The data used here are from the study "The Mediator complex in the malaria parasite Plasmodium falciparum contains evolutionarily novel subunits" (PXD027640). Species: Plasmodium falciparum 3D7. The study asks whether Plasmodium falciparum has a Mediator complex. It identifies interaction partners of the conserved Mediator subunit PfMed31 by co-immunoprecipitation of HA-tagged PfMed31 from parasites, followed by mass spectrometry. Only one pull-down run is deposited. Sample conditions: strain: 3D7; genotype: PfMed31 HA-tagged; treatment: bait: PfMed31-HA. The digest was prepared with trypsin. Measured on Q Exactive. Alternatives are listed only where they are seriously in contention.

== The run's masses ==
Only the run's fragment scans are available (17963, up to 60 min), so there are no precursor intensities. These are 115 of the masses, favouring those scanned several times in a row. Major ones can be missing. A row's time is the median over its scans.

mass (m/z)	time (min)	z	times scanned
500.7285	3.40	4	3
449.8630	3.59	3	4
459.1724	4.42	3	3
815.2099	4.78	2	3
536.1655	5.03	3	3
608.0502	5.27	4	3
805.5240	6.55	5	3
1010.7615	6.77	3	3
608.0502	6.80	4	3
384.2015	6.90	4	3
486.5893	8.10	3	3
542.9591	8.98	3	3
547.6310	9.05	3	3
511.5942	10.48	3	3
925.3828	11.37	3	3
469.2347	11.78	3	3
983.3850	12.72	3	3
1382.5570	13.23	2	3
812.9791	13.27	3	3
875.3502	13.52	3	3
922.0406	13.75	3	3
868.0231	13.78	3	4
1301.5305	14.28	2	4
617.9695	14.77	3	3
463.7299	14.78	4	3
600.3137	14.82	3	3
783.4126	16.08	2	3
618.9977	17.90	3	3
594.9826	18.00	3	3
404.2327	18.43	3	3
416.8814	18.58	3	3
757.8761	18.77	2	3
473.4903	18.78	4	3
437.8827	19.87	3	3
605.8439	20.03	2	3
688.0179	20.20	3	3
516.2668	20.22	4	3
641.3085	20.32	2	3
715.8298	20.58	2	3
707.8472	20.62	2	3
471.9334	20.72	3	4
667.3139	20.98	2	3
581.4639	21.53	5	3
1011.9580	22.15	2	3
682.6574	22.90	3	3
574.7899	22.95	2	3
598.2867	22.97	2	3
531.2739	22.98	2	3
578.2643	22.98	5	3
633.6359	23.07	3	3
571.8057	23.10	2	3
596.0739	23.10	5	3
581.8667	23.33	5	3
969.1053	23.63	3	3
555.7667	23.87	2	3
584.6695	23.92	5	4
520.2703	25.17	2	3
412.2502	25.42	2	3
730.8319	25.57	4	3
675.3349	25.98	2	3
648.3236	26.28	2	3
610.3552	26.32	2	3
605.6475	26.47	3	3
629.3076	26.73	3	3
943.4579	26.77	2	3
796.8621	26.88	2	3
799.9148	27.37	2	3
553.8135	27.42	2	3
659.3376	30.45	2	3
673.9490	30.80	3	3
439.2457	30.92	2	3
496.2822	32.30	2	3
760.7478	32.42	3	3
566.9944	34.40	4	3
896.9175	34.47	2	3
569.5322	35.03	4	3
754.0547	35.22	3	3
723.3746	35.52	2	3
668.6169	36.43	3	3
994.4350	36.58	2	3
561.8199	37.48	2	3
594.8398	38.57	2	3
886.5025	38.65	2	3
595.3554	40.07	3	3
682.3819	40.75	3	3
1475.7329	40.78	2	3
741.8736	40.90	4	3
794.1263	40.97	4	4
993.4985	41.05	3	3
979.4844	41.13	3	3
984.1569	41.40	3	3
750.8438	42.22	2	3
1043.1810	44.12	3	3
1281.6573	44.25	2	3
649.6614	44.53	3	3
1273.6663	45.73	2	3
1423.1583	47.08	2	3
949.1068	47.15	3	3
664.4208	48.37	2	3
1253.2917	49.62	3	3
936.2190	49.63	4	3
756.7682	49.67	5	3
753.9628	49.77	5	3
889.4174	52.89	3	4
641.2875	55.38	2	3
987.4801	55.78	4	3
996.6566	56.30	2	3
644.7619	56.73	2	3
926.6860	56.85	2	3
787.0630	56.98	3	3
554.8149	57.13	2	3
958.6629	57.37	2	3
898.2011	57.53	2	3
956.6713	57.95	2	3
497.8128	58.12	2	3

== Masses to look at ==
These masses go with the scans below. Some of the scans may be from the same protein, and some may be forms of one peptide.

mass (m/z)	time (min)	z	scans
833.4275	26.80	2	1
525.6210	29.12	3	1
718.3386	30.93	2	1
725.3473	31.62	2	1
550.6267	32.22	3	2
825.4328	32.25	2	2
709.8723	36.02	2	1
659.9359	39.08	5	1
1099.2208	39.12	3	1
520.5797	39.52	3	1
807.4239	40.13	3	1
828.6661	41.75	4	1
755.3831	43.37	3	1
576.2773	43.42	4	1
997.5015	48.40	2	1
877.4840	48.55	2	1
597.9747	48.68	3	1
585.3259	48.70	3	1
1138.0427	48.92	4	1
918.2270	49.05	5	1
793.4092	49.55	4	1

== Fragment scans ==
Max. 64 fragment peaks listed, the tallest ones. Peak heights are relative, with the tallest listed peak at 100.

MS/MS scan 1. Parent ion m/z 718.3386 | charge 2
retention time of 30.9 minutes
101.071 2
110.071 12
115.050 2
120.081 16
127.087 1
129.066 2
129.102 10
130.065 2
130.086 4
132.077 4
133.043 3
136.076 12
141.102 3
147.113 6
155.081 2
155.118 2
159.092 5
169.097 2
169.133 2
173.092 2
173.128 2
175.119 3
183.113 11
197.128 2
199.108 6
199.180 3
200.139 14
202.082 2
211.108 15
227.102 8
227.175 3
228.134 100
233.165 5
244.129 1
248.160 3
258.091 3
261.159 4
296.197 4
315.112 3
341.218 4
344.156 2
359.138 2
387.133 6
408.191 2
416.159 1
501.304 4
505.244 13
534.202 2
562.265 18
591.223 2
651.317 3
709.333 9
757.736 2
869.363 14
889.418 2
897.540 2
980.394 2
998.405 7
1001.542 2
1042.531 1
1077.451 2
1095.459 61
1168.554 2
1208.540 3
Sequences that fit:
1. INIPEC[+57.0215]FGPC[+57.0215]TK (99%)
Protein: High molecular weight rhoptry protein 2 (RhopH2, C0H571)
Explained peaks: immonium F = 120.081, internal-GP-CO = 127.087, y1-H2O = 129.102, y1-NH3 = 130.086, immonium C(cam) = 133.043, y1 = 147.113, internal-GP = 155.081, internal-PE-CO = 199.108, a2 = 200.139, b2-NH3 = 211.108, internal-PE = 227.102, b2 = 228.134, y2 = 248.160, internal-PC[+57.0215] = 258.091, internal-GPC[+57.0215] = 315.112, b3 = 341.218, internal-PC[+57.0215]T = 359.138, internal-PEC[+57.0215] = 387.133, y3 = 408.191, internal-GPC[+57.0215]T = 416.159, y4 = 505.244, internal-PEC[+57.0215]F = 534.202, y5 = 562.265, internal-PEC[+57.0215]FG = 591.223, y6 = 709.333, y7 = 869.363, y8-H2O = 980.394, y8 = 998.405, y9-H2O = 1077.451, y9 = 1095.459, y10 = 1208.540

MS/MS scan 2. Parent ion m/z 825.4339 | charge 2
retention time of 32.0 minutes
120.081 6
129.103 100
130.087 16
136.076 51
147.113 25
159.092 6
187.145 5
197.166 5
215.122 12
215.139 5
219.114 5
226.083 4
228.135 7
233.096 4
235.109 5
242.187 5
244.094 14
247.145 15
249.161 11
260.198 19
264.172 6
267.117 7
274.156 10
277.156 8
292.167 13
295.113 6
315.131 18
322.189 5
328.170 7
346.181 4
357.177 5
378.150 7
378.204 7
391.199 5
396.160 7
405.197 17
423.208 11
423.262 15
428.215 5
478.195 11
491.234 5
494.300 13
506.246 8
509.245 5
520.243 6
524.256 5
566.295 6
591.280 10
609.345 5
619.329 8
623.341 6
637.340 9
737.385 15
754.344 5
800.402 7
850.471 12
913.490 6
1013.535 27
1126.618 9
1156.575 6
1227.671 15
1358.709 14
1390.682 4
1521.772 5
Sequences that fit:
1. KYMTIYINEAYIK (99%)
Protein: High molecular weight rhoptry protein 2 (RhopH2, C0H571)
Explained peaks: y1-H2O = 129.103, y1-NH3 = 130.087, immonium Y = 136.076, y1 = 147.113, internal-TI-CO = 187.145, internal-TI = 215.139, internal-NE-H2O = 226.083, internal-IN = 228.135, internal-MT = 233.096, internal-AY = 235.109, y2-H2O = 242.187, internal-NE = 244.094, internal-IY-CO = 249.161, y2 = 260.198, a2 = 264.172, internal-YM-CO = 267.117, b2-H2O = 274.156, internal-IY = 277.156, b2 = 292.167, internal-YM = 295.113, internal-NEA = 315.131, internal-MTI-H2O = 328.170, internal-MTI = 346.181, internal-INE = 357.177, internal-YMT-H2O = 378.150, internal-TIY = 378.204, internal-YIN = 391.199, internal-YMT = 396.160, b3-H2O = 405.197, b3 = 423.208, y3 = 423.262, internal-INEA = 428.215, internal-NEAY = 478.195, y4 = 494.300, b4-H2O = 506.246, internal-YMTI = 509.245, internal-YINE = 520.243, b4 = 524.256, a5 = 609.345, b5-H2O = 619.329, y5 = 623.341, b5 = 637.340, y6 = 737.385, b6 = 800.402, y7 = 850.471, b7 = 913.490, y8 = 1013.535, y9 = 1126.618, b9 = 1156.575, y10 = 1227.671, y11 = 1358.709, b11 = 1390.682, y12 = 1521.772

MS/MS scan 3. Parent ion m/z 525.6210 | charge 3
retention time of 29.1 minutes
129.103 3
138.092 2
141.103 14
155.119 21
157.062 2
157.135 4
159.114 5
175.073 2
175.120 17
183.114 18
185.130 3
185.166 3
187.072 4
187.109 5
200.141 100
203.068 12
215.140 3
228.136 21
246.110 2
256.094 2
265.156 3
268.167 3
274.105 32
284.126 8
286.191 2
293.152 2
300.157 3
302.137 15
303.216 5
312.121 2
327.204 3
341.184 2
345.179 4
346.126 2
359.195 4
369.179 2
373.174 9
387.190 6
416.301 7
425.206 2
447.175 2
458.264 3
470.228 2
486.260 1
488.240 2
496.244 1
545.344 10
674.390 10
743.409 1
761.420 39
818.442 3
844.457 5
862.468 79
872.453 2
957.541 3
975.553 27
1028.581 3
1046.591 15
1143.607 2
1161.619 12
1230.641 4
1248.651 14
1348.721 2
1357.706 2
Sequences that fit:
1. NIVSDALTSEEIKR (90%)
Protein: High molecular weight rhoptry protein 2 (RhopH2, C0H571)
Explained peaks: internal-AL-CO = 157.135, internal-VS-CO = 159.114, internal-SD-CO = 175.073, y1 = 175.120, internal-AL = 185.130, internal-DA = 187.072, internal-VS = 187.109, a2 = 200.141, internal-SD = 203.068, internal-LT = 215.140, b2 = 228.136, internal-SDA-H2O = 256.094, internal-SDA = 274.105, internal-VSD-H2O = 284.126, y2-NH3 = 286.191, internal-DAL = 300.157, internal-VSD = 302.137, y2 = 303.216, b3 = 327.204, internal-SEE = 346.126, internal-VSDA = 373.174, internal-SDAL = 387.190, y3 = 416.301, internal-TSEE = 447.175, y4 = 545.344, y5 = 674.390, y6-H2O = 743.409, y6 = 761.420, y7-H2O = 844.457, y7 = 862.468, y8-H2O = 957.541, y8 = 975.553, y9-H2O = 1028.581, y9 = 1046.591, y10-H2O = 1143.607, y10 = 1161.619, y11-H2O = 1230.641, y11 = 1248.651

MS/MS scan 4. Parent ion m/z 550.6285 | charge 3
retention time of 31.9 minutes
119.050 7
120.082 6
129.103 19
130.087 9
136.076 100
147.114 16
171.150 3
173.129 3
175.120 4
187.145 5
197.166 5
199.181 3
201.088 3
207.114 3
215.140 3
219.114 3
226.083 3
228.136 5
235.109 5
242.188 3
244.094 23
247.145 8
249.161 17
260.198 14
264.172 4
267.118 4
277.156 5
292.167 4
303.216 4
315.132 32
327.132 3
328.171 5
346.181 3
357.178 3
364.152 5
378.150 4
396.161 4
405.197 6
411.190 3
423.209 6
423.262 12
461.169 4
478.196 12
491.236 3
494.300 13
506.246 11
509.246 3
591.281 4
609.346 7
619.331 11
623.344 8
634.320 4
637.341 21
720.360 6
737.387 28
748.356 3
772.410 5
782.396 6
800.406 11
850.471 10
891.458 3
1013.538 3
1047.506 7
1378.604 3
The same neutral mass as scan 2, at another charge and at about the same time. Recurring here: that scan's y1, y2, y3, y4, y5, y6, y7 and y8.
Sequences that fit:
1. KYMTIYINEAYIK (90%)
Protein: High molecular weight rhoptry protein 2 (RhopH2, C0H571)
Explained peaks: y1-H2O = 129.103, y1-NH3 = 130.087, immonium Y = 136.076, y1 = 147.114, internal-TI-CO = 187.145, internal-EA = 201.088, internal-AY-CO = 207.114, internal-TI = 215.140, internal-NE-H2O = 226.083, internal-IN = 228.136, internal-AY = 235.109, y2-H2O = 242.188, internal-NE = 244.094, internal-IY-CO = 249.161, y2 = 260.198, a2 = 264.172, internal-IY = 277.156, b2 = 292.167, internal-NEA = 315.132, internal-MTI-H2O = 328.171, internal-MTI = 346.181, internal-INE = 357.178, internal-EAY = 364.152, internal-YMT-H2O = 378.150, internal-YMT = 396.161, b3-H2O = 405.197, b3 = 423.209, y3 = 423.262, internal-NEAY = 478.196, y4 = 494.300, b4-H2O = 506.246, internal-YMTI = 509.246, a5 = 609.346, b5-H2O = 619.331, y5 = 623.344, b5 = 637.341, y6-NH3 = 720.360, y6 = 737.387, a6 = 772.410, b6-H2O = 782.396, b6 = 800.406, y7 = 850.471, y8 = 1013.538

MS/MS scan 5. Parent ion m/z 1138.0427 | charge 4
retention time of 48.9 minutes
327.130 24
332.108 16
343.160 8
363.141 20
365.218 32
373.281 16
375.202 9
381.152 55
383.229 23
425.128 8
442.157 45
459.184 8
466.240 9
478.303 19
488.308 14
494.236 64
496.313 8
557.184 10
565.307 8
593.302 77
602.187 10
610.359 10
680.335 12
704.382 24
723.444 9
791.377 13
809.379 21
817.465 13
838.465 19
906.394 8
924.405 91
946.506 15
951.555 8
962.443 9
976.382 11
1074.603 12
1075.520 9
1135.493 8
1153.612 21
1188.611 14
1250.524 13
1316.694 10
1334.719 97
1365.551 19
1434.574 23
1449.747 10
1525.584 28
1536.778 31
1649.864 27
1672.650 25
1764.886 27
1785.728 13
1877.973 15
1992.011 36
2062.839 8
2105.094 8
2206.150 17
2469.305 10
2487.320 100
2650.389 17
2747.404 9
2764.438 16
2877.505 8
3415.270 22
Sequences that fit:
1. NEHLVSEDPNDDC[+57.0215]FINYPLATINLDISDPYKEISEDLIK (99%)
Protein: High molecular weight rhoptry protein 2 (RhopH2, C0H571)
Explained peaks: internal-DPN = 327.130, internal-SED = 332.108, internal-NLD = 343.160, b3-H2O = 363.141, y3 = 373.281, internal-FIN = 375.202, b3 = 381.152, internal-PLAT = 383.229, internal-DPND = 442.157, a4 = 466.240, y4 = 488.308, b4 = 494.236, internal-PLATI = 496.313, a5 = 565.307, b5 = 593.302, internal-PNDDC[+57.0215] = 602.187, internal-PLATIN = 610.359, b6 = 680.335, y6 = 704.382, b7 = 809.379, y7 = 817.465, b8-H2O = 906.394, b8 = 924.405, y8 = 946.506, y9 = 1074.603, b10 = 1135.493, b11 = 1250.524, y11 = 1334.719, b12 = 1365.551, y12 = 1449.747, b13 = 1525.584, y13 = 1536.778, y14 = 1649.864, b14 = 1672.650, y15 = 1764.886, b15 = 1785.728, y16 = 1877.973, y17 = 1992.011, b17 = 2062.839, y18 = 2105.094, y19 = 2206.150, y22-H2O = 2469.305, y22 = 2487.320, y23 = 2650.389, y24-NH3 = 2747.404, y24 = 2764.438, y25 = 2877.505

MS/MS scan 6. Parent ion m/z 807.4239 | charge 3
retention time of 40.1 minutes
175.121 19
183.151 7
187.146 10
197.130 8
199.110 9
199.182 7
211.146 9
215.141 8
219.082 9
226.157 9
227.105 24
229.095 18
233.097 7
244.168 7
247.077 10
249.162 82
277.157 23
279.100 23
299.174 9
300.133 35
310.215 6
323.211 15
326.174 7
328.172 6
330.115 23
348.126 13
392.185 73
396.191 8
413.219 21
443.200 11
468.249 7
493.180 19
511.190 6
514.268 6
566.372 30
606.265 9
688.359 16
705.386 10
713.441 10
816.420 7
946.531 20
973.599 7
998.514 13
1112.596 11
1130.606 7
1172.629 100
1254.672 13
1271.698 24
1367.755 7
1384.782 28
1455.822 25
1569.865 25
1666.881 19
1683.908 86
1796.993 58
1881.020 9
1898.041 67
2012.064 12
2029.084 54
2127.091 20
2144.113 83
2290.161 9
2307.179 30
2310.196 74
Sequences that fit:
1. IYDMTINNALVPEIQPYNRR (90%)
Protein: High molecular weight rhoptry protein 2 (RhopH2, C0H571)
Explained peaks: y1 = 175.121, internal-TI-CO = 187.146, internal-VP = 197.130, internal-PE-CO = 199.110, internal-TI = 215.141, internal-DM-CO = 219.082, internal-PE = 227.105, internal-NN = 229.095, internal-MT = 233.097, internal-DM = 247.077, a2 = 249.162, b2 = 277.157, internal-YD = 279.100, internal-NAL = 299.174, internal-NNA = 300.133, internal-LVP = 310.215, internal-VPE = 326.174, internal-DMT-H2O = 330.115, internal-DMT = 348.126, b3 = 392.185, internal-INNA = 413.219, internal-PEIQ = 468.249, internal-YDMT = 511.190, b5-H2O = 606.265, y5-NH3 = 688.359, y5 = 705.386, y6-NH3 = 816.420, y7 = 946.531, y9 = 1172.629, y10-NH3 = 1254.672, y10 = 1271.698, y11-NH3 = 1367.755, y11 = 1384.782, y12 = 1455.822, y13 = 1569.865, y14-NH3 = 1666.881, y14 = 1683.908, y15 = 1796.993, y16-NH3 = 1881.020, y16 = 1898.041, y17-NH3 = 2012.064, y17 = 2029.084, y18-NH3 = 2127.091, y18 = 2144.113, y19-NH3 = 2290.161, y19 = 2307.179

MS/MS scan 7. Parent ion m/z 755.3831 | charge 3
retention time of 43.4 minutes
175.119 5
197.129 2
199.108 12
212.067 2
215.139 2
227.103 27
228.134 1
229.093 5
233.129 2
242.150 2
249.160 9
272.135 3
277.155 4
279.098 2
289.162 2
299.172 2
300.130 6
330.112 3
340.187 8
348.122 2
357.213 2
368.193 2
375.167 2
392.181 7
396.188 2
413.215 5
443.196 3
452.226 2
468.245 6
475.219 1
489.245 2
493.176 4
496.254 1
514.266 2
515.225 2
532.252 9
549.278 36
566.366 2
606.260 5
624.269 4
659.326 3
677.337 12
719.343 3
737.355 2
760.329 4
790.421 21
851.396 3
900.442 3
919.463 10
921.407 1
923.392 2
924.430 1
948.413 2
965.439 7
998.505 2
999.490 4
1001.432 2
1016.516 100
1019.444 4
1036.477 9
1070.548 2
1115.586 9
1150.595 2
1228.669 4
Against scan 6, this peptide measures about 156.12 Da lighter. The peaks in common include scan 6's b2, b3 and y1. Moved by the same mass: scan 6's y7 to 790.421 (y6 here), y9 to 1016.516 (y8 here), y10 to 1115.586 (y9 here), y11 to 1228.669 (y10 here).
Sequences that fit:
1. IYDMTINNALVPEIQPYNR (99%)
Protein: High molecular weight rhoptry protein 2 (RhopH2, C0H571)
Explained peaks: y1 = 175.119, internal-VP = 197.129, internal-PE-CO = 199.108, internal-TI = 215.139, internal-PE = 227.103, internal-IN = 228.134, internal-NN = 229.093, internal-IQ = 242.150, a2 = 249.160, y2-NH3 = 272.135, b2 = 277.155, internal-YD = 279.098, y2 = 289.162, internal-NAL = 299.172, internal-NNA = 300.130, internal-DMT-H2O = 330.112, internal-PEI = 340.187, internal-DMT = 348.122, internal-PYN = 375.167, b3 = 392.181, internal-INNA = 413.215, y3 = 452.226, internal-PEIQ = 468.245, y4-NH3 = 532.252, y4 = 549.278, b5-H2O = 606.260, b5 = 624.269, y5 = 677.337, b6-H2O = 719.343, b6 = 737.355, y6 = 790.421, b7 = 851.396, y7 = 919.463, b8-NH3 = 948.413, b8 = 965.439, y8-H2O = 998.505, y8-NH3 = 999.490, y8 = 1016.516, b9-NH3 = 1019.444, b9 = 1036.477, y9 = 1115.586, y10 = 1228.669

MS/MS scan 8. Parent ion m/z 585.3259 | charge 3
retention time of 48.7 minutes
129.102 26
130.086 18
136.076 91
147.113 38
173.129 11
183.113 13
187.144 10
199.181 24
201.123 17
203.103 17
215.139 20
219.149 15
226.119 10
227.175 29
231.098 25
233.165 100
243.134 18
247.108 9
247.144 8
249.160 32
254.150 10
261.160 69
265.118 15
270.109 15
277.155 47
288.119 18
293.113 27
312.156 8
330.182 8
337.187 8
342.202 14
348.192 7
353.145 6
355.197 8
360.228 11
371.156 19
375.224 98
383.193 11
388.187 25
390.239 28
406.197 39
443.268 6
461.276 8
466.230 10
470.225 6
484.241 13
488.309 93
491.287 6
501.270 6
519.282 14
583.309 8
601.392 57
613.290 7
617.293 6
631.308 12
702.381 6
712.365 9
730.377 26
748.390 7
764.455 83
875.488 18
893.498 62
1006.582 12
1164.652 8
Sequences that fit:
1. LFVTEGTLEYLLLDK (99%)
Protein: High molecular weight rhoptry protein 2 (RhopH2, C0H571)
Explained peaks: y1-H2O = 129.102, y1-NH3 = 130.086, immonium Y = 136.076, y1 = 147.113, internal-VT-CO = 173.129, internal-VT-H2O = 183.113, internal-TL-CO = 187.144, internal-LL-CO = 199.181, internal-VT = 201.123, internal-TE-CO = 203.103, internal-TL = 215.139, internal-FV-CO = 219.149, internal-LL = 227.175, internal-TE = 231.098, a2 = 233.165, internal-LE = 243.134, internal-FV = 247.144, internal-YL-CO = 249.160, b2 = 261.160, internal-EY-CO = 265.118, internal-TEG-H2O = 270.109, internal-YL = 277.155, internal-TEG = 288.119, internal-EY = 293.113, internal-FVT-H2O = 330.182, internal-LLD = 342.202, internal-FVT = 348.192, b3 = 360.228, y3 = 375.224, internal-LEY-H2O = 388.187, internal-YLL = 390.239, internal-LEY = 406.197, b4-H2O = 443.268, b4 = 461.276, y4 = 488.309, internal-LEYL = 519.282, y5 = 601.392, b7-H2O = 730.377, b7 = 748.390, y6 = 764.455, y7-H2O = 875.488, y7 = 893.498, y8 = 1006.582, y10 = 1164.652

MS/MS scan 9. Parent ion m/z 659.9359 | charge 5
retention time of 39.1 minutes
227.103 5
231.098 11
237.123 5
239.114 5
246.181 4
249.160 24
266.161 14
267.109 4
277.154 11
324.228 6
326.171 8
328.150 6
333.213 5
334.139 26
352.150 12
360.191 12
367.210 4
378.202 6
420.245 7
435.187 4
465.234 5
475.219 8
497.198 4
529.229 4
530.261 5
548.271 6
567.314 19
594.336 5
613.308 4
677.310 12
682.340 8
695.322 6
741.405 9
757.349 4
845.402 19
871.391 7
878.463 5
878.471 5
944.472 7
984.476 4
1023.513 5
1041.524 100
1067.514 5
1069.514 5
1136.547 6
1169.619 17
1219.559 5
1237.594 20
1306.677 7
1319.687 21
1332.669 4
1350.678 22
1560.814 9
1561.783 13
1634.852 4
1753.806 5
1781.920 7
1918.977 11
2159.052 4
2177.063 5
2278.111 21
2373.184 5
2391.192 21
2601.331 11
Sequences that fit:
1. STYLTEPILTEEHFNLTHKPVYDFSSVK (99%)
Protein: High molecular weight rhoptry protein 2 (RhopH2, C0H571)
Explained peaks: internal-EP = 227.103, internal-TE = 231.098, internal-TH = 239.114, y2 = 246.181, internal-YL-CO = 249.160, internal-HK = 266.161, internal-EH = 267.109, internal-YL = 277.154, internal-PIL = 324.228, internal-TEP = 328.150, y3 = 333.213, b3-H2O = 334.139, b3 = 352.150, internal-PVY = 360.191, internal-THK = 367.210, internal-TYL = 378.202, y4 = 420.245, b4 = 465.234, internal-PVYD = 475.219, internal-TEEH = 497.198, b5-H2O = 548.271, y5 = 567.314, b6-H2O = 677.310, y6 = 682.340, b6 = 695.322, y7 = 845.402, y8 = 944.472, y9-H2O = 1023.513, y9 = 1041.524, y10 = 1169.619, y11 = 1306.677, y14 = 1634.852, y15 = 1781.920, y16 = 1918.977, y18-H2O = 2159.052, y18 = 2177.063, y19 = 2278.111, y20-H2O = 2373.184, y20 = 2391.192, y22 = 2601.331

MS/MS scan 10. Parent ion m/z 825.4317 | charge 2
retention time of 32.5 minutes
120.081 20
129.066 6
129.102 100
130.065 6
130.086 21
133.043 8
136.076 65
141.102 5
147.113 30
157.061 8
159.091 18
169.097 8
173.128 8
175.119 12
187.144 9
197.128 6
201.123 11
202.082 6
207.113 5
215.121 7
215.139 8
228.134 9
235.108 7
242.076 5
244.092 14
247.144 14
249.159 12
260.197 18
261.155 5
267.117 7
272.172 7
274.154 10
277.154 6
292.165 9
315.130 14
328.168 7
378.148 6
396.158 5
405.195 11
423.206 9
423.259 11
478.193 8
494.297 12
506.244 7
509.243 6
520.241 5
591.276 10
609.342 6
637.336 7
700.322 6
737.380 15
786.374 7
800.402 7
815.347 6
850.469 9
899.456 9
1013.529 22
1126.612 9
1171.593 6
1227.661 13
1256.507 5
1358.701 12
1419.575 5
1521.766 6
The same precursor as scan 2. The peaks in common include scan 2's y4, y6, y7, y8, y9, y10, y11 and y12.
Sequences that fit:
1. KYMTIYINEAYIK (99%)
Protein: High molecular weight rhoptry protein 2 (RhopH2, C0H571)
Explained peaks: y1-H2O = 129.102, y1-NH3 = 130.086, immonium Y = 136.076, y1 = 147.113, internal-TI-CO = 187.144, internal-TI-H2O = 197.128, internal-AY-CO = 207.113, internal-TI = 215.139, internal-IN = 228.134, internal-AY = 235.108, internal-NE = 244.092, internal-IY-CO = 249.159, y2 = 260.197, b2-H2O = 274.154, internal-IY = 277.154, b2 = 292.165, internal-NEA = 315.130, internal-YMT-H2O = 378.148, internal-YMT = 396.158, b3-H2O = 405.195, b3 = 423.206, y3 = 423.259, internal-NEAY = 478.193, y4 = 494.297, b4-H2O = 506.244, internal-YMTI = 509.243, internal-YINE = 520.241, a5 = 609.342, b5 = 637.336, y6 = 737.380, b6 = 800.402, y7 = 850.469, y8 = 1013.529, y9 = 1126.612, y10 = 1227.661, y11 = 1358.701, y12 = 1521.766

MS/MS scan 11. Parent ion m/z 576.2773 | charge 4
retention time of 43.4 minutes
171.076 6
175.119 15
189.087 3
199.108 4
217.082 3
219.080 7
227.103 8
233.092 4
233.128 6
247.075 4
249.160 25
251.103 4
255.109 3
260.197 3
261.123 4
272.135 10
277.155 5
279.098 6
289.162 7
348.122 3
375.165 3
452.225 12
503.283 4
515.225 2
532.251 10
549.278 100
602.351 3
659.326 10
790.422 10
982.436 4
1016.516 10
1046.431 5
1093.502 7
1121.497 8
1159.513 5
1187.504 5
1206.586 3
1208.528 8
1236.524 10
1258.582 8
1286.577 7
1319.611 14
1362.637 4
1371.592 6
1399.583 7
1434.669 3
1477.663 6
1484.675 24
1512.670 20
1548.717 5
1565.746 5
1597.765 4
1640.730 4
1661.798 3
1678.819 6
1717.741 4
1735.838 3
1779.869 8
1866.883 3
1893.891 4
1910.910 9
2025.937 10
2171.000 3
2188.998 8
Sequences that fit: none found

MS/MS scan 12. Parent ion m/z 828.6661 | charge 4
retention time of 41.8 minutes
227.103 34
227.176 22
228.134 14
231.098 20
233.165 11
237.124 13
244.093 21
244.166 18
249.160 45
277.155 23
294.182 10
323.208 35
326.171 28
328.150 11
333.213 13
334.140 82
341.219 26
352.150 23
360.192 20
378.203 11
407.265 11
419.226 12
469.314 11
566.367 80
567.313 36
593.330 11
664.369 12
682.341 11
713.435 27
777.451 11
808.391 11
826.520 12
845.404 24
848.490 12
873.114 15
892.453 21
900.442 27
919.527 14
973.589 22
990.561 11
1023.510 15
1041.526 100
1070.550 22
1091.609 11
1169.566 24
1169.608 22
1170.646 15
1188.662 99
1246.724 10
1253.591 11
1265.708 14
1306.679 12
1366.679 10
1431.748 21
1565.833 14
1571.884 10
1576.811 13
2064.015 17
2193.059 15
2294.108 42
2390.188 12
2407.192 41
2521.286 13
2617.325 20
Sequences that fit:
1. STYLTEPILTEEH[+15.9949]FNLTHKPVYDFSSVK (30%)
Protein: High molecular weight rhoptry protein 2 (RhopH2, C0H571), if the peptide is right
Explained peaks: internal-TEP = 328.150, y3 = 333.213, b3-H2O = 334.140, b3 = 352.150, internal-PVY = 360.192, internal-TYL = 378.203, y5 = 567.313, y6 = 682.341, y7 = 845.404, y22^3 = 873.114, y9-H2O = 1023.510, y9 = 1041.526, y11 = 1306.679, y17 = 2064.015, y18 = 2193.059, y19 = 2294.108, y20 = 2407.192, y22 = 2617.325

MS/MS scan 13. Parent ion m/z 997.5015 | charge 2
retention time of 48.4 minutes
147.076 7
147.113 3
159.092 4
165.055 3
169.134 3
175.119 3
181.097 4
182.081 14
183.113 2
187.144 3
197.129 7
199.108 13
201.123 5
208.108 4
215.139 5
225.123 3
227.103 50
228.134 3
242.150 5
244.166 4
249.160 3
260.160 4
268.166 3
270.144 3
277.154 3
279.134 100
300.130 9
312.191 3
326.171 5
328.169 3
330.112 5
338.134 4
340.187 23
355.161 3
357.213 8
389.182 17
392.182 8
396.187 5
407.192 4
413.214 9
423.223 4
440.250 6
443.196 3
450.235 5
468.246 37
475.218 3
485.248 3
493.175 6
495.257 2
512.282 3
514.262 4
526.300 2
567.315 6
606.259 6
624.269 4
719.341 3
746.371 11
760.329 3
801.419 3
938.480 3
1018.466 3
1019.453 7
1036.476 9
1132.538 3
Against scan 7, this peptide measures about 270.14 Da lighter. Shared peaks include that scan's b2, b3, b5 and b9. Moved by the same mass: that scan's y3 to 182.081 (y1 here), y4 to 279.134 (y2 here), y5 to 407.192 (y3 here), y8 to 746.371 (y6 here).
Sequences that fit:
1. IYDMTINNALVPEIQPY (99%)
Protein: High molecular weight rhoptry protein 2 (RhopH2, C0H571)
Explained peaks: y1 = 182.081, a2 = 249.160, b2 = 277.154, y2 = 279.134, internal-NNA = 300.130, internal-VPE = 326.171, internal-PEI = 340.187, y3-H2O = 389.182, b3 = 392.182, y3 = 407.192, internal-INNA = 413.214, internal-PEIQ = 468.246, b5-H2O = 606.259, b5 = 624.269, b6-H2O = 719.341, y6 = 746.371, b9-H2O = 1018.466, b9-NH3 = 1019.453, b9 = 1036.476, b10-NH3 = 1132.538

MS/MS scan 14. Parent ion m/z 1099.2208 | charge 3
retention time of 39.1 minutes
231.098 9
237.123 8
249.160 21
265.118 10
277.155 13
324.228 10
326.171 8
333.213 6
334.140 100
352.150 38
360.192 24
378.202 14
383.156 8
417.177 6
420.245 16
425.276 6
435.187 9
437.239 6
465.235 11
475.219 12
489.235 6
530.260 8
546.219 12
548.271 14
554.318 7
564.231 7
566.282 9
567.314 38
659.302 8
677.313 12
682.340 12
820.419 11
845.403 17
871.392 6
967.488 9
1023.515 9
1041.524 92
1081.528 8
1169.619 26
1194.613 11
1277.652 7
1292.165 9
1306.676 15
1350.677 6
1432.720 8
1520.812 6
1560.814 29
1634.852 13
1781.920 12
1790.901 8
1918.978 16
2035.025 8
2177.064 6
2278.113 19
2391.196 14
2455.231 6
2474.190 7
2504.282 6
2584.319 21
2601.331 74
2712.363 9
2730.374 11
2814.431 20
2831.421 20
The same neutral mass as scan 9, in a different charge state and at about the same time. The peaks in common include that scan's y11, y14, y15, y16, y18, y19, y20 and y22.
Sequences that fit:
1. STYLTEPILTEEHFNLTHKPVYDFSSVK (99%)
Protein: High molecular weight rhoptry protein 2 (RhopH2, C0H571)
Explained peaks: internal-TE = 231.098, internal-TY-CO = 237.123, internal-YL-CO = 249.160, internal-TY = 265.118, internal-YL = 277.155, internal-PIL = 324.228, y3 = 333.213, b3-H2O = 334.140, b3 = 352.150, internal-PVY = 360.192, internal-TYL = 378.202, y4 = 420.245, internal-PILT = 425.276, a4 = 437.239, b4 = 465.235, internal-PVYD = 475.219, b5-H2O = 548.271, internal-PILTE = 554.318, b5 = 566.282, y5 = 567.314, b6-H2O = 677.313, y6 = 682.340, y7 = 845.403, y9-H2O = 1023.515, y9 = 1041.524, y10 = 1169.619, y22-H2O^2 = 1292.165, y11 = 1306.676, y13 = 1520.812, y14 = 1634.852, y15 = 1781.920, y16 = 1918.978, y18 = 2177.064, y19 = 2278.113, y20 = 2391.196, y21 = 2504.282, y22-NH3 = 2584.319, y22 = 2601.331, y23 = 2730.374, y24 = 2831.421

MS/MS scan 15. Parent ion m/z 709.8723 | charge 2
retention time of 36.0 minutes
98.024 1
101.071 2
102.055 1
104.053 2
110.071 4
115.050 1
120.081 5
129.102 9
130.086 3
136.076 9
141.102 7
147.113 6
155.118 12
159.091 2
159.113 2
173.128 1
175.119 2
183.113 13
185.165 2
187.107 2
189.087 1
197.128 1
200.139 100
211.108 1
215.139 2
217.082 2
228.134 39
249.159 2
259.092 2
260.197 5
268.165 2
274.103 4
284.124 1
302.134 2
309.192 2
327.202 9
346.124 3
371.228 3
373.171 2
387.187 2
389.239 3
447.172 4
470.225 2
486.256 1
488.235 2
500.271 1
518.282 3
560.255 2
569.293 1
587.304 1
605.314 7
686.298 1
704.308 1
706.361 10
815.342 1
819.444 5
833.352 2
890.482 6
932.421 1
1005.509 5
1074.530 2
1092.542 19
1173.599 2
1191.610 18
Against scan 3, the neutral mass is about 156.11 Da lighter. Recurring here: scan 3's b2 and b3. Moved by the same mass: that scan's y3 to 260.197 (y2 here), y4 to 389.239 (y3 here), y5 to 518.282 (y4 here), y6 to 605.314 (y5 here), y7 to 706.361 (y6 here).
Sequences that fit:
1. NIVSDALTSEEIK (99%)
Protein: High molecular weight rhoptry protein 2 (RhopH2, C0H571)
Explained peaks: immonium E = 102.055, y1-H2O = 129.102, y1-NH3 = 130.086, y1 = 147.113, internal-VS-CO = 159.113, internal-VS = 187.107, internal-TS = 189.087, internal-LT-H2O = 197.128, a2 = 200.139, b2-NH3 = 211.108, internal-LT = 215.139, internal-SE = 217.082, b2 = 228.134, internal-EE = 259.092, y2 = 260.197, internal-SDA = 274.103, internal-VSD-H2O = 284.124, internal-VSD = 302.134, b3-H2O = 309.192, b3 = 327.202, internal-SEE = 346.124, y3-H2O = 371.228, internal-VSDA = 373.171, internal-SDAL = 387.187, y3 = 389.239, internal-TSEE = 447.172, y4-H2O = 500.271, y4 = 518.282, y5-H2O = 587.304, y5 = 605.314, y6 = 706.361, y7 = 819.444, y8 = 890.482, y9 = 1005.509, y10-H2O = 1074.530, y10 = 1092.542, y11-H2O = 1173.599, y11 = 1191.610

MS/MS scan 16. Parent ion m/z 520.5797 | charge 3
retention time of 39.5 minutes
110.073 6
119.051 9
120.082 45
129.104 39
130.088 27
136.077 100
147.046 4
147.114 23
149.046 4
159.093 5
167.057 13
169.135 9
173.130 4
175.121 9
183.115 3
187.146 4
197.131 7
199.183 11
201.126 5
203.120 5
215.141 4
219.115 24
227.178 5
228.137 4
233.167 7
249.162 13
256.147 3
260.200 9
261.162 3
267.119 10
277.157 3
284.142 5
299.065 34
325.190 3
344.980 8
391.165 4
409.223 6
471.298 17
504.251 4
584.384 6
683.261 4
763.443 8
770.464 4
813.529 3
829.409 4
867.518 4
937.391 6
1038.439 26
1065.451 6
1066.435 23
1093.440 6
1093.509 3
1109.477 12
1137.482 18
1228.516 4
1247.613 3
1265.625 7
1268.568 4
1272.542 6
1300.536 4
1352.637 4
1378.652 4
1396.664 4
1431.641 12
Compared with scan 2, the neutral mass is about 90.14 Da lighter. Shared peaks include that scan's y1 and y2. Moved by the same mass: that scan's b9 to 1066.435 (b8 here), b11 to 1300.536 (b10 here).
Sequences that fit:
1. YMTIYINEAYIK plus a potassium ion in place of a proton (+37.956 Da), site not determined (90%)
Protein: High molecular weight rhoptry protein 2 (RhopH2, C0H571)
Explained peaks: y1-H2O = 129.104, y1-NH3 = 130.088, immonium Y = 136.077, y1 = 147.114, y2 = 260.200, a2 = 267.119, a8 = 1038.439, b8 = 1066.435, a9 = 1109.477, b9 = 1137.482, y10-H2O = 1247.613, y10 = 1265.625, a10 = 1272.542, b10 = 1300.536, y11-H2O = 1378.652, y11 = 1396.664

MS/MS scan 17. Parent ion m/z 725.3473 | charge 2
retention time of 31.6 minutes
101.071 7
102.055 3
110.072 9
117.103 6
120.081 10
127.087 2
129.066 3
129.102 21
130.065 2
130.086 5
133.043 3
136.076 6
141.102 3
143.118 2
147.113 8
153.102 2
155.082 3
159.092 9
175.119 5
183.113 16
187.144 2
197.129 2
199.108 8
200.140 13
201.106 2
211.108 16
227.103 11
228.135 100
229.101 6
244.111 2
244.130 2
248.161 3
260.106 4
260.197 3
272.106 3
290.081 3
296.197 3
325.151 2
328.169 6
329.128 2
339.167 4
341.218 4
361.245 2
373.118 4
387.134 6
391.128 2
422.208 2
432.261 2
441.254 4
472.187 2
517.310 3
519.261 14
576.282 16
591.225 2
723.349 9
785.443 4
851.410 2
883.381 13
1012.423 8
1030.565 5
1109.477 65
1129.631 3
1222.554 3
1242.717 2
Compared with scan 1, this peptide measures about 14.02 Da heavier. Shared peaks include that scan's b2, b3, y1 and y2. Moved by the same mass: that scan's y3 to 422.208, y4 to 519.261, y5 to 576.282, y6 to 723.349, y7 to 883.381.
Sequences that fit:
1. INIPEC[+57.0215]FGPC[+71.0371]TK (90%)
Protein: High molecular weight rhoptry protein 2 (RhopH2, C0H571)
Explained peaks: immonium E = 102.055, immonium F = 120.081, internal-GP-CO = 127.087, y1-H2O = 129.102, y1-NH3 = 130.086, immonium C(cam) = 133.043, y1 = 147.113, internal-GP = 155.082, internal-PE-CO = 199.108, a2 = 200.140, b2-NH3 = 211.108, internal-PE = 227.103, b2 = 228.135, internal-PC[+71.0371]-CO = 244.111, y2 = 248.161, internal-PC[+71.0371] = 272.106, internal-EC[+57.0215] = 290.081, internal-GPC[+71.0371] = 329.128, b3 = 341.218, internal-PEC[+57.0215] = 387.134, y3 = 422.208, y4 = 519.261, y5 = 576.282, internal-PEC[+57.0215]FG = 591.225, y6 = 723.349, y7 = 883.381, y8 = 1012.423, y9 = 1109.477, y10 = 1222.554

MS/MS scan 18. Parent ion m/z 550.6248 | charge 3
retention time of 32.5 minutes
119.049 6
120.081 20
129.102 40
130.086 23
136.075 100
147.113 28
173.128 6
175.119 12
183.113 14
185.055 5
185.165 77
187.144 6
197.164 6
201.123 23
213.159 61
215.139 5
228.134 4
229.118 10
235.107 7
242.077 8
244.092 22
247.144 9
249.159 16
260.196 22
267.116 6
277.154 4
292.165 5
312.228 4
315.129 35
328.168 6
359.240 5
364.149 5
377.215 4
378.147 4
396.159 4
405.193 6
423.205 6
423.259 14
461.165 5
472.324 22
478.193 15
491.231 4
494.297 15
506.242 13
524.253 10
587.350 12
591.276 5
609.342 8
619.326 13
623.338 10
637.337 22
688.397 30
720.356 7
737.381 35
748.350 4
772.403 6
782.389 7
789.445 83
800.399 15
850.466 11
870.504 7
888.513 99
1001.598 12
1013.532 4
Same neutral mass as scan 2, in a different charge state. Shared peaks include scan 2's y1, y2, y3, y4, y5, y6, y7 and y8.
Sequences that fit:
1. KYMTIYINEAYIK (99%)
Protein: High molecular weight rhoptry protein 2 (RhopH2, C0H571)
Explained peaks: y1-H2O = 129.102, y1-NH3 = 130.086, immonium Y = 136.075, y1 = 147.113, y2 = 260.196, b2 = 292.165, internal-NEA = 315.129, internal-EAY = 364.149, internal-YMT-H2O = 378.147, internal-YMT = 396.159, b3-H2O = 405.193, b3 = 423.205, y3 = 423.259, internal-NEAY = 478.193, y4 = 494.297, b4-H2O = 506.242, b4 = 524.253, a5 = 609.342, b5-H2O = 619.326, y5 = 623.338, b5 = 637.337, y6-NH3 = 720.356, y6 = 737.381, a6 = 772.403, b6-H2O = 782.389, b6 = 800.399, y7 = 850.466, y8 = 1013.532
Another precursor seems to contribute: VLVTTDLLAR, charge 2, m/z 550.84; its peaks: y1 = 175.119, b2 = 213.159, b3 = 312.228, y3 = 359.240, y4 = 472.324, y5 = 587.350, y6 = 688.397, y7 = 789.445, y8 = 888.513, y9 = 1001.598

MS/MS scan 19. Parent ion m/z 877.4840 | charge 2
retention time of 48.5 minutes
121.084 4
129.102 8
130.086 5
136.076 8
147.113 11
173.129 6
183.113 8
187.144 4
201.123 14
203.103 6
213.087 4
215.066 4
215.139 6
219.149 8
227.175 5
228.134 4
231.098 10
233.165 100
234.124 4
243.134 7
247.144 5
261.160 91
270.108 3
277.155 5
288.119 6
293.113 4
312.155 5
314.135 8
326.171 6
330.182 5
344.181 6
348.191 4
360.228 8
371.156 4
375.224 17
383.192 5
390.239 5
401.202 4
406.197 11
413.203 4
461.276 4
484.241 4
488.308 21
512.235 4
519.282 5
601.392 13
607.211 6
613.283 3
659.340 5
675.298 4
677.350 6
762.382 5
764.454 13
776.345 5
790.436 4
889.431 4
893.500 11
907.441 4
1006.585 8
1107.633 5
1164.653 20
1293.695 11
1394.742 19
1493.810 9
The same neutral mass as scan 8, at another charge and at about the same time. The peaks in common include scan 8's y1, y3, y4, y5, y6, y7, y8 and y10.
Sequences that fit:
1. LFVTEGTLEYLLLDK (99%)
Protein: High molecular weight rhoptry protein 2 (RhopH2, C0H571)
Explained peaks: y1-H2O = 129.102, y1-NH3 = 130.086, immonium Y = 136.076, y1 = 147.113, internal-VT-CO = 173.129, internal-VT-H2O = 183.113, internal-TL-CO = 187.144, internal-VT = 201.123, internal-TE-CO = 203.103, internal-TE-H2O = 213.087, internal-TL = 215.139, internal-FV-CO = 219.149, internal-LL = 227.175, internal-TE = 231.098, a2 = 233.165, internal-LE = 243.134, internal-FV = 247.144, b2 = 261.160, internal-TEG-H2O = 270.108, internal-YL = 277.155, internal-TEG = 288.119, internal-EY = 293.113, internal-TLE-H2O = 326.171, internal-FVT-H2O = 330.182, internal-TLE = 344.181, internal-FVT = 348.191, b3 = 360.228, y3 = 375.224, internal-YLL = 390.239, internal-EGTL = 401.202, internal-LEY = 406.197, b4 = 461.276, y4 = 488.308, internal-LEYL = 519.282, y5 = 601.392, y6 = 764.454, y7 = 893.500, y8 = 1006.585, y9 = 1107.633, y10 = 1164.653, y11 = 1293.695, y12 = 1394.742, y13 = 1493.810

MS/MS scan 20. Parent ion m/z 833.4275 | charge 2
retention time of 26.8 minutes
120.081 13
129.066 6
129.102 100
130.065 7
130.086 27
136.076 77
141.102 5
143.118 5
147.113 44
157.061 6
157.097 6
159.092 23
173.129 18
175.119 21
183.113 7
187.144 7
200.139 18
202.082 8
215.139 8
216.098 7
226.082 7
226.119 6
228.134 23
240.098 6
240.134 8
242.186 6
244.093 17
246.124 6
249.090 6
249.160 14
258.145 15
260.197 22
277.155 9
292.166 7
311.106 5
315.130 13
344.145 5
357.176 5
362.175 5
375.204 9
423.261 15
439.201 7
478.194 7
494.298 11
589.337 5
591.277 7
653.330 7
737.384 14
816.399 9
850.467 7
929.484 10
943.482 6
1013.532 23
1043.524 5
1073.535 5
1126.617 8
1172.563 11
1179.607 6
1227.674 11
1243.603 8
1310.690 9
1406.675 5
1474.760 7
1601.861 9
Relative to scan 4, this peptide measures about 15.98 Da heavier. Shared peaks include that scan's b2, y1, y2, y3, y4, y6, y7 and y8. Moved by the same mass: that scan's b5 to 653.330, b6 to 816.399.
Sequences that fit:
1. KYM[+15.9949]TIYINEAYIK (99%)
Protein: High molecular weight rhoptry protein 2 (RhopH2, C0H571)
Explained peaks: y1-H2O = 129.102, y1-NH3 = 130.086, immonium Y = 136.076, y1 = 147.113, internal-TI-CO = 187.144, internal-IN-CO = 200.139, internal-TI = 215.139, internal-NE-CO = 216.098, internal-NE-H2O = 226.082, internal-IN = 228.134, y2-H2O = 242.186, internal-NE = 244.093, internal-M[+15.9949]T = 249.090, internal-IY-CO = 249.160, y2 = 260.197, internal-IY = 277.155, b2 = 292.166, internal-YM[+15.9949] = 311.106, internal-NEA = 315.130, internal-INE = 357.176, internal-M[+15.9949]TI = 362.175, b3-CH4SO = 375.204, y3 = 423.261, b3 = 439.201, internal-NEAY = 478.194, y4 = 494.298, b5-CH4SO = 589.337, b5 = 653.330, y6 = 737.384, b6 = 816.399, y7 = 850.467, b7 = 929.484, y8 = 1013.532, b8 = 1043.524, y9 = 1126.617, b9 = 1172.563, b10-CH4SO = 1179.607, y10 = 1227.674, b10 = 1243.603, b11 = 1406.675

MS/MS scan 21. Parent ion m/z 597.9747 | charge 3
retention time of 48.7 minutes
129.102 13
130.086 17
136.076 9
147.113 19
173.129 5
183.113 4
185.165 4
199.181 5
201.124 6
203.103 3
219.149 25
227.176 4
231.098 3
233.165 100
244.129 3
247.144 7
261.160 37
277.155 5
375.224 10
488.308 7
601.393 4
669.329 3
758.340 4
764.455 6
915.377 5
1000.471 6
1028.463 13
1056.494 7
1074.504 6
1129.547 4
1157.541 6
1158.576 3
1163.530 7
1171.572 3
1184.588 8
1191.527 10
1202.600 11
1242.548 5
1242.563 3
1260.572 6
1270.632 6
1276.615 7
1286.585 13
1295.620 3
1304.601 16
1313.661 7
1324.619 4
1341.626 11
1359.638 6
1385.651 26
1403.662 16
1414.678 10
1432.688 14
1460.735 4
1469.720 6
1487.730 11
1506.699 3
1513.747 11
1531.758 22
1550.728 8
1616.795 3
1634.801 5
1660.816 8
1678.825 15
Compared with scan 8, this peptide measures about 37.95 Da heavier. The peaks in common include scan 8's b2, y1, y3, y4, y5 and y6. Shifted by that mass: that scan's y10 to 1202.600.
Sequences that fit:
1. LFVTEGTLEYLLLDK plus a calcium ion in place of two protons (+37.947 Da), site not determined (90%)
Protein: High molecular weight rhoptry protein 2 (RhopH2, C0H571)
Explained peaks: y1-H2O = 129.102, y1-NH3 = 130.086, immonium Y = 136.076, y1 = 147.113, internal-VT-CO = 173.129, internal-VT-H2O = 183.113, internal-LL-CO = 199.181, internal-VT = 201.124, internal-TE-CO = 203.103, internal-FV-CO = 219.149, internal-LL = 227.176, internal-TE = 231.098, a2 = 233.165, y2-H2O = 244.129, internal-FV = 247.144, b2 = 261.160, internal-YL = 277.155, y3 = 375.224, y4 = 488.308, y5 = 601.393, y6 = 764.455, a9 = 1000.471, b9 = 1028.463, a10 = 1163.530, y10-H2O = 1184.588, b10 = 1191.527, y10 = 1202.600, a11 = 1276.615, b11 = 1304.601, y12-H2O = 1414.678, y12 = 1432.688, y13-H2O = 1513.747, y13 = 1531.758, y14-H2O = 1660.816, y14 = 1678.825

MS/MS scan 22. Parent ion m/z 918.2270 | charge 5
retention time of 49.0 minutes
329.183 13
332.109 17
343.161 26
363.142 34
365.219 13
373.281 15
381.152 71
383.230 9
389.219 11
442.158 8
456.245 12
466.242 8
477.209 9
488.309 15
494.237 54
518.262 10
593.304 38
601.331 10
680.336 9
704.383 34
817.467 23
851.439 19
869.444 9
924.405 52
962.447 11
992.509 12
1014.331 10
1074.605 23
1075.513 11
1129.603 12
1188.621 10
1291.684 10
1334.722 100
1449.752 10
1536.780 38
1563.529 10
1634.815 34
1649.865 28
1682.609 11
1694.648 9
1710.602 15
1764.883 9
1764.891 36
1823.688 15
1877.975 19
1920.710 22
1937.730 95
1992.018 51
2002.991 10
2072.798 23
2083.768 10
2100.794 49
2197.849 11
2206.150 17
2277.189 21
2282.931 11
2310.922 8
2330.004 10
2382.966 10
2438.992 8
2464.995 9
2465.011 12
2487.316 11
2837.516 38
Against scan 5, this peptide measures about 37.96 Da heavier. Shared peaks include that scan's y12, y13, y14, y15, y16, y17, y19 and y22. Moved by the same mass: scan 5's b13 to 1563.529, b14 to 1710.602, b15 to 1823.688, b17 to 2100.794.
Sequences that fit:
1. NEHLVSEDPNDDC[+57.0215]FINYPLATINLDISDPYKEISEDLIK and a calcium ion in place of two protons (+37.947 Da), position not fixed by the fragments (90%)
Protein: High molecular weight rhoptry protein 2 (RhopH2, C0H571)
Explained peaks: internal-TIN = 329.183, internal-SED = 332.109, internal-NLD = 343.161, b3-H2O = 363.142, y3 = 373.281, b3 = 381.152, internal-PLAT = 383.230, internal-PYK = 389.219, internal-PNDD = 442.158, internal-INLD = 456.245, a4 = 466.242, b4-NH3 = 477.209, y4 = 488.309, b4 = 494.237, internal-PYKE = 518.262, b5 = 593.304, b6 = 680.336, y6 = 704.383, y7 = 817.467, y9 = 1074.605, y11 = 1334.722, y12 = 1449.752, y13 = 1536.780, b13 = 1563.529, y14 = 1649.865, a14 = 1682.609, b14 = 1710.602, y15 = 1764.891, b15 = 1823.688, y16 = 1877.975, b16-NH3 = 1920.710, b16 = 1937.730, y17 = 1992.018, a17 = 2072.798, b17-NH3 = 2083.768, b17 = 2100.794, b18 = 2197.849, y19 = 2206.150, y20 = 2277.189, a19 = 2282.931, b19 = 2310.922, b21-H2O = 2464.995, y22 = 2487.316

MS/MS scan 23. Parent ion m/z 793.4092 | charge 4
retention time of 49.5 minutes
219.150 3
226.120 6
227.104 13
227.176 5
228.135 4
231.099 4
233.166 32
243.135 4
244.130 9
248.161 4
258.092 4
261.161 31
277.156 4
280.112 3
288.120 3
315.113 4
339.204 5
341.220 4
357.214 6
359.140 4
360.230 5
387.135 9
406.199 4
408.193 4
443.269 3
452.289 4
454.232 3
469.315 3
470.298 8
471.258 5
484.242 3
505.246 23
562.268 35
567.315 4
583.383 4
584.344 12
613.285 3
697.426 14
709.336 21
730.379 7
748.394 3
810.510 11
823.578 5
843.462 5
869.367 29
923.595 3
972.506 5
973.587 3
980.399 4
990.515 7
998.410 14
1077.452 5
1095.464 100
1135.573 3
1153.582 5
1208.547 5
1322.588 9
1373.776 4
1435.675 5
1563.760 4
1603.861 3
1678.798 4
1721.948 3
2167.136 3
Against scan 8, the neutral mass is about 1416.65 Da heavier. Recurring here: that scan's b2, b3 and b7. Moved by the same mass: scan 8's y1 to 1563.760 (y13 here).
Sequences that fit:
1. LFVTEGTLEYLLLDKINIPEC[+57.0215]FGPC[+57.0215]TK (99%)
Protein: High molecular weight rhoptry protein 2 (RhopH2, C0H571)
Explained peaks: internal-PE = 227.104, internal-LL = 227.176, internal-IN = 228.135, internal-TE = 231.099, a2 = 233.166, internal-LE = 243.135, internal-DK = 244.130, y2 = 248.161, internal-PC[+57.0215] = 258.092, b2 = 261.161, internal-YL = 277.156, internal-TEG = 288.120, internal-GPC[+57.0215] = 315.113, internal-INI = 341.220, internal-LDK = 357.214, internal-PC[+57.0215]T = 359.140, b3 = 360.230, internal-PEC[+57.0215] = 387.135, internal-LEY = 406.199, y3 = 408.193, b4-H2O = 443.269, internal-NIPE = 454.232, internal-KINI = 469.315, internal-LLDK = 470.298, internal-DKIN = 471.258, y4 = 505.246, y5 = 562.268, y6 = 709.336, b7-H2O = 730.379, b7 = 748.394, b8-H2O = 843.462, y7 = 869.367, b9-H2O = 972.506, y8-H2O = 980.399, b9 = 990.515, y8 = 998.410, y9-H2O = 1077.452, y9 = 1095.464, b10-H2O = 1135.573, b10 = 1153.582, y10 = 1208.547, y11 = 1322.588, y12 = 1435.675, y13 = 1563.760, y14 = 1678.798

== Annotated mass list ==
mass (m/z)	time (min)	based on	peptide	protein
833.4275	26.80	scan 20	KYM[+15.9949]TIYINEAYIK	RhopH2
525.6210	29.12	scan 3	NIVSDALTSEEIKR	RhopH2
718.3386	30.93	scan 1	INIPEC[+57.0215]FGPC[+57.0215]TK	RhopH2
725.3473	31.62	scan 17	INIPEC[+57.0215]FGPC[+71.0371]TK	RhopH2
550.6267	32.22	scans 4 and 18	KYMTIYINEAYIK	RhopH2
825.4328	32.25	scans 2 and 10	KYMTIYINEAYIK	RhopH2
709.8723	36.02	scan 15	NIVSDALTSEEIK	RhopH2
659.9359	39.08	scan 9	STYLTEPILTEEHFNLTHKPVYDFSSVK	RhopH2
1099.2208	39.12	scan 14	STYLTEPILTEEHFNLTHKPVYDFSSVK	RhopH2
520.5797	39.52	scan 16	YMTIYINEAYIK plus a potassium ion in place of a proton (+37.956 Da), site not determined	RhopH2
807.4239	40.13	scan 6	IYDMTINNALVPEIQPYNRR	RhopH2
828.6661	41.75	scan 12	STYLTEPILTEEH[+15.9949]FNLTHKPVYDFSSVK (only a guess)	RhopH2, if the peptide is right
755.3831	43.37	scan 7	IYDMTINNALVPEIQPYNR	RhopH2
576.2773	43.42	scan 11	unknown	-
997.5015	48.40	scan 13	IYDMTINNALVPEIQPY	RhopH2
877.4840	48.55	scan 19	LFVTEGTLEYLLLDK	RhopH2
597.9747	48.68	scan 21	LFVTEGTLEYLLLDK and a calcium ion in place of two protons (+37.947 Da), position not fixed by the fragments	RhopH2
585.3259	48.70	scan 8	LFVTEGTLEYLLLDK	RhopH2
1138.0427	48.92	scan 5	NEHLVSEDPNDDC[+57.0215]FINYPLATINLDISDPYKEISEDLIK	RhopH2
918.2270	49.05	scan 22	NEHLVSEDPNDDC[+57.0215]FINYPLATINLDISDPYKEISEDLIK with a calcium ion in place of two protons (+37.947 Da) (unlocalised)	RhopH2
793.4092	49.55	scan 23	LFVTEGTLEYLLLDKINIPEC[+57.0215]FGPC[+57.0215]TK	RhopH2

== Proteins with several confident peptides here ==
- Scans 1, 2, 3, 4, 5, 6, 7, 8, 9, 10, 13, 14, 15, 16, 17, 18, 19, 20, 21, 22 and 23: 12 peptides of High molecular weight rhoptry protein 2 (RhopH2, C0H571). These scans cover residues 1193-1219, 1234-1280, 1295-1322 and 1332-1370 of its 1378 residues. Scan 12 may belong here too.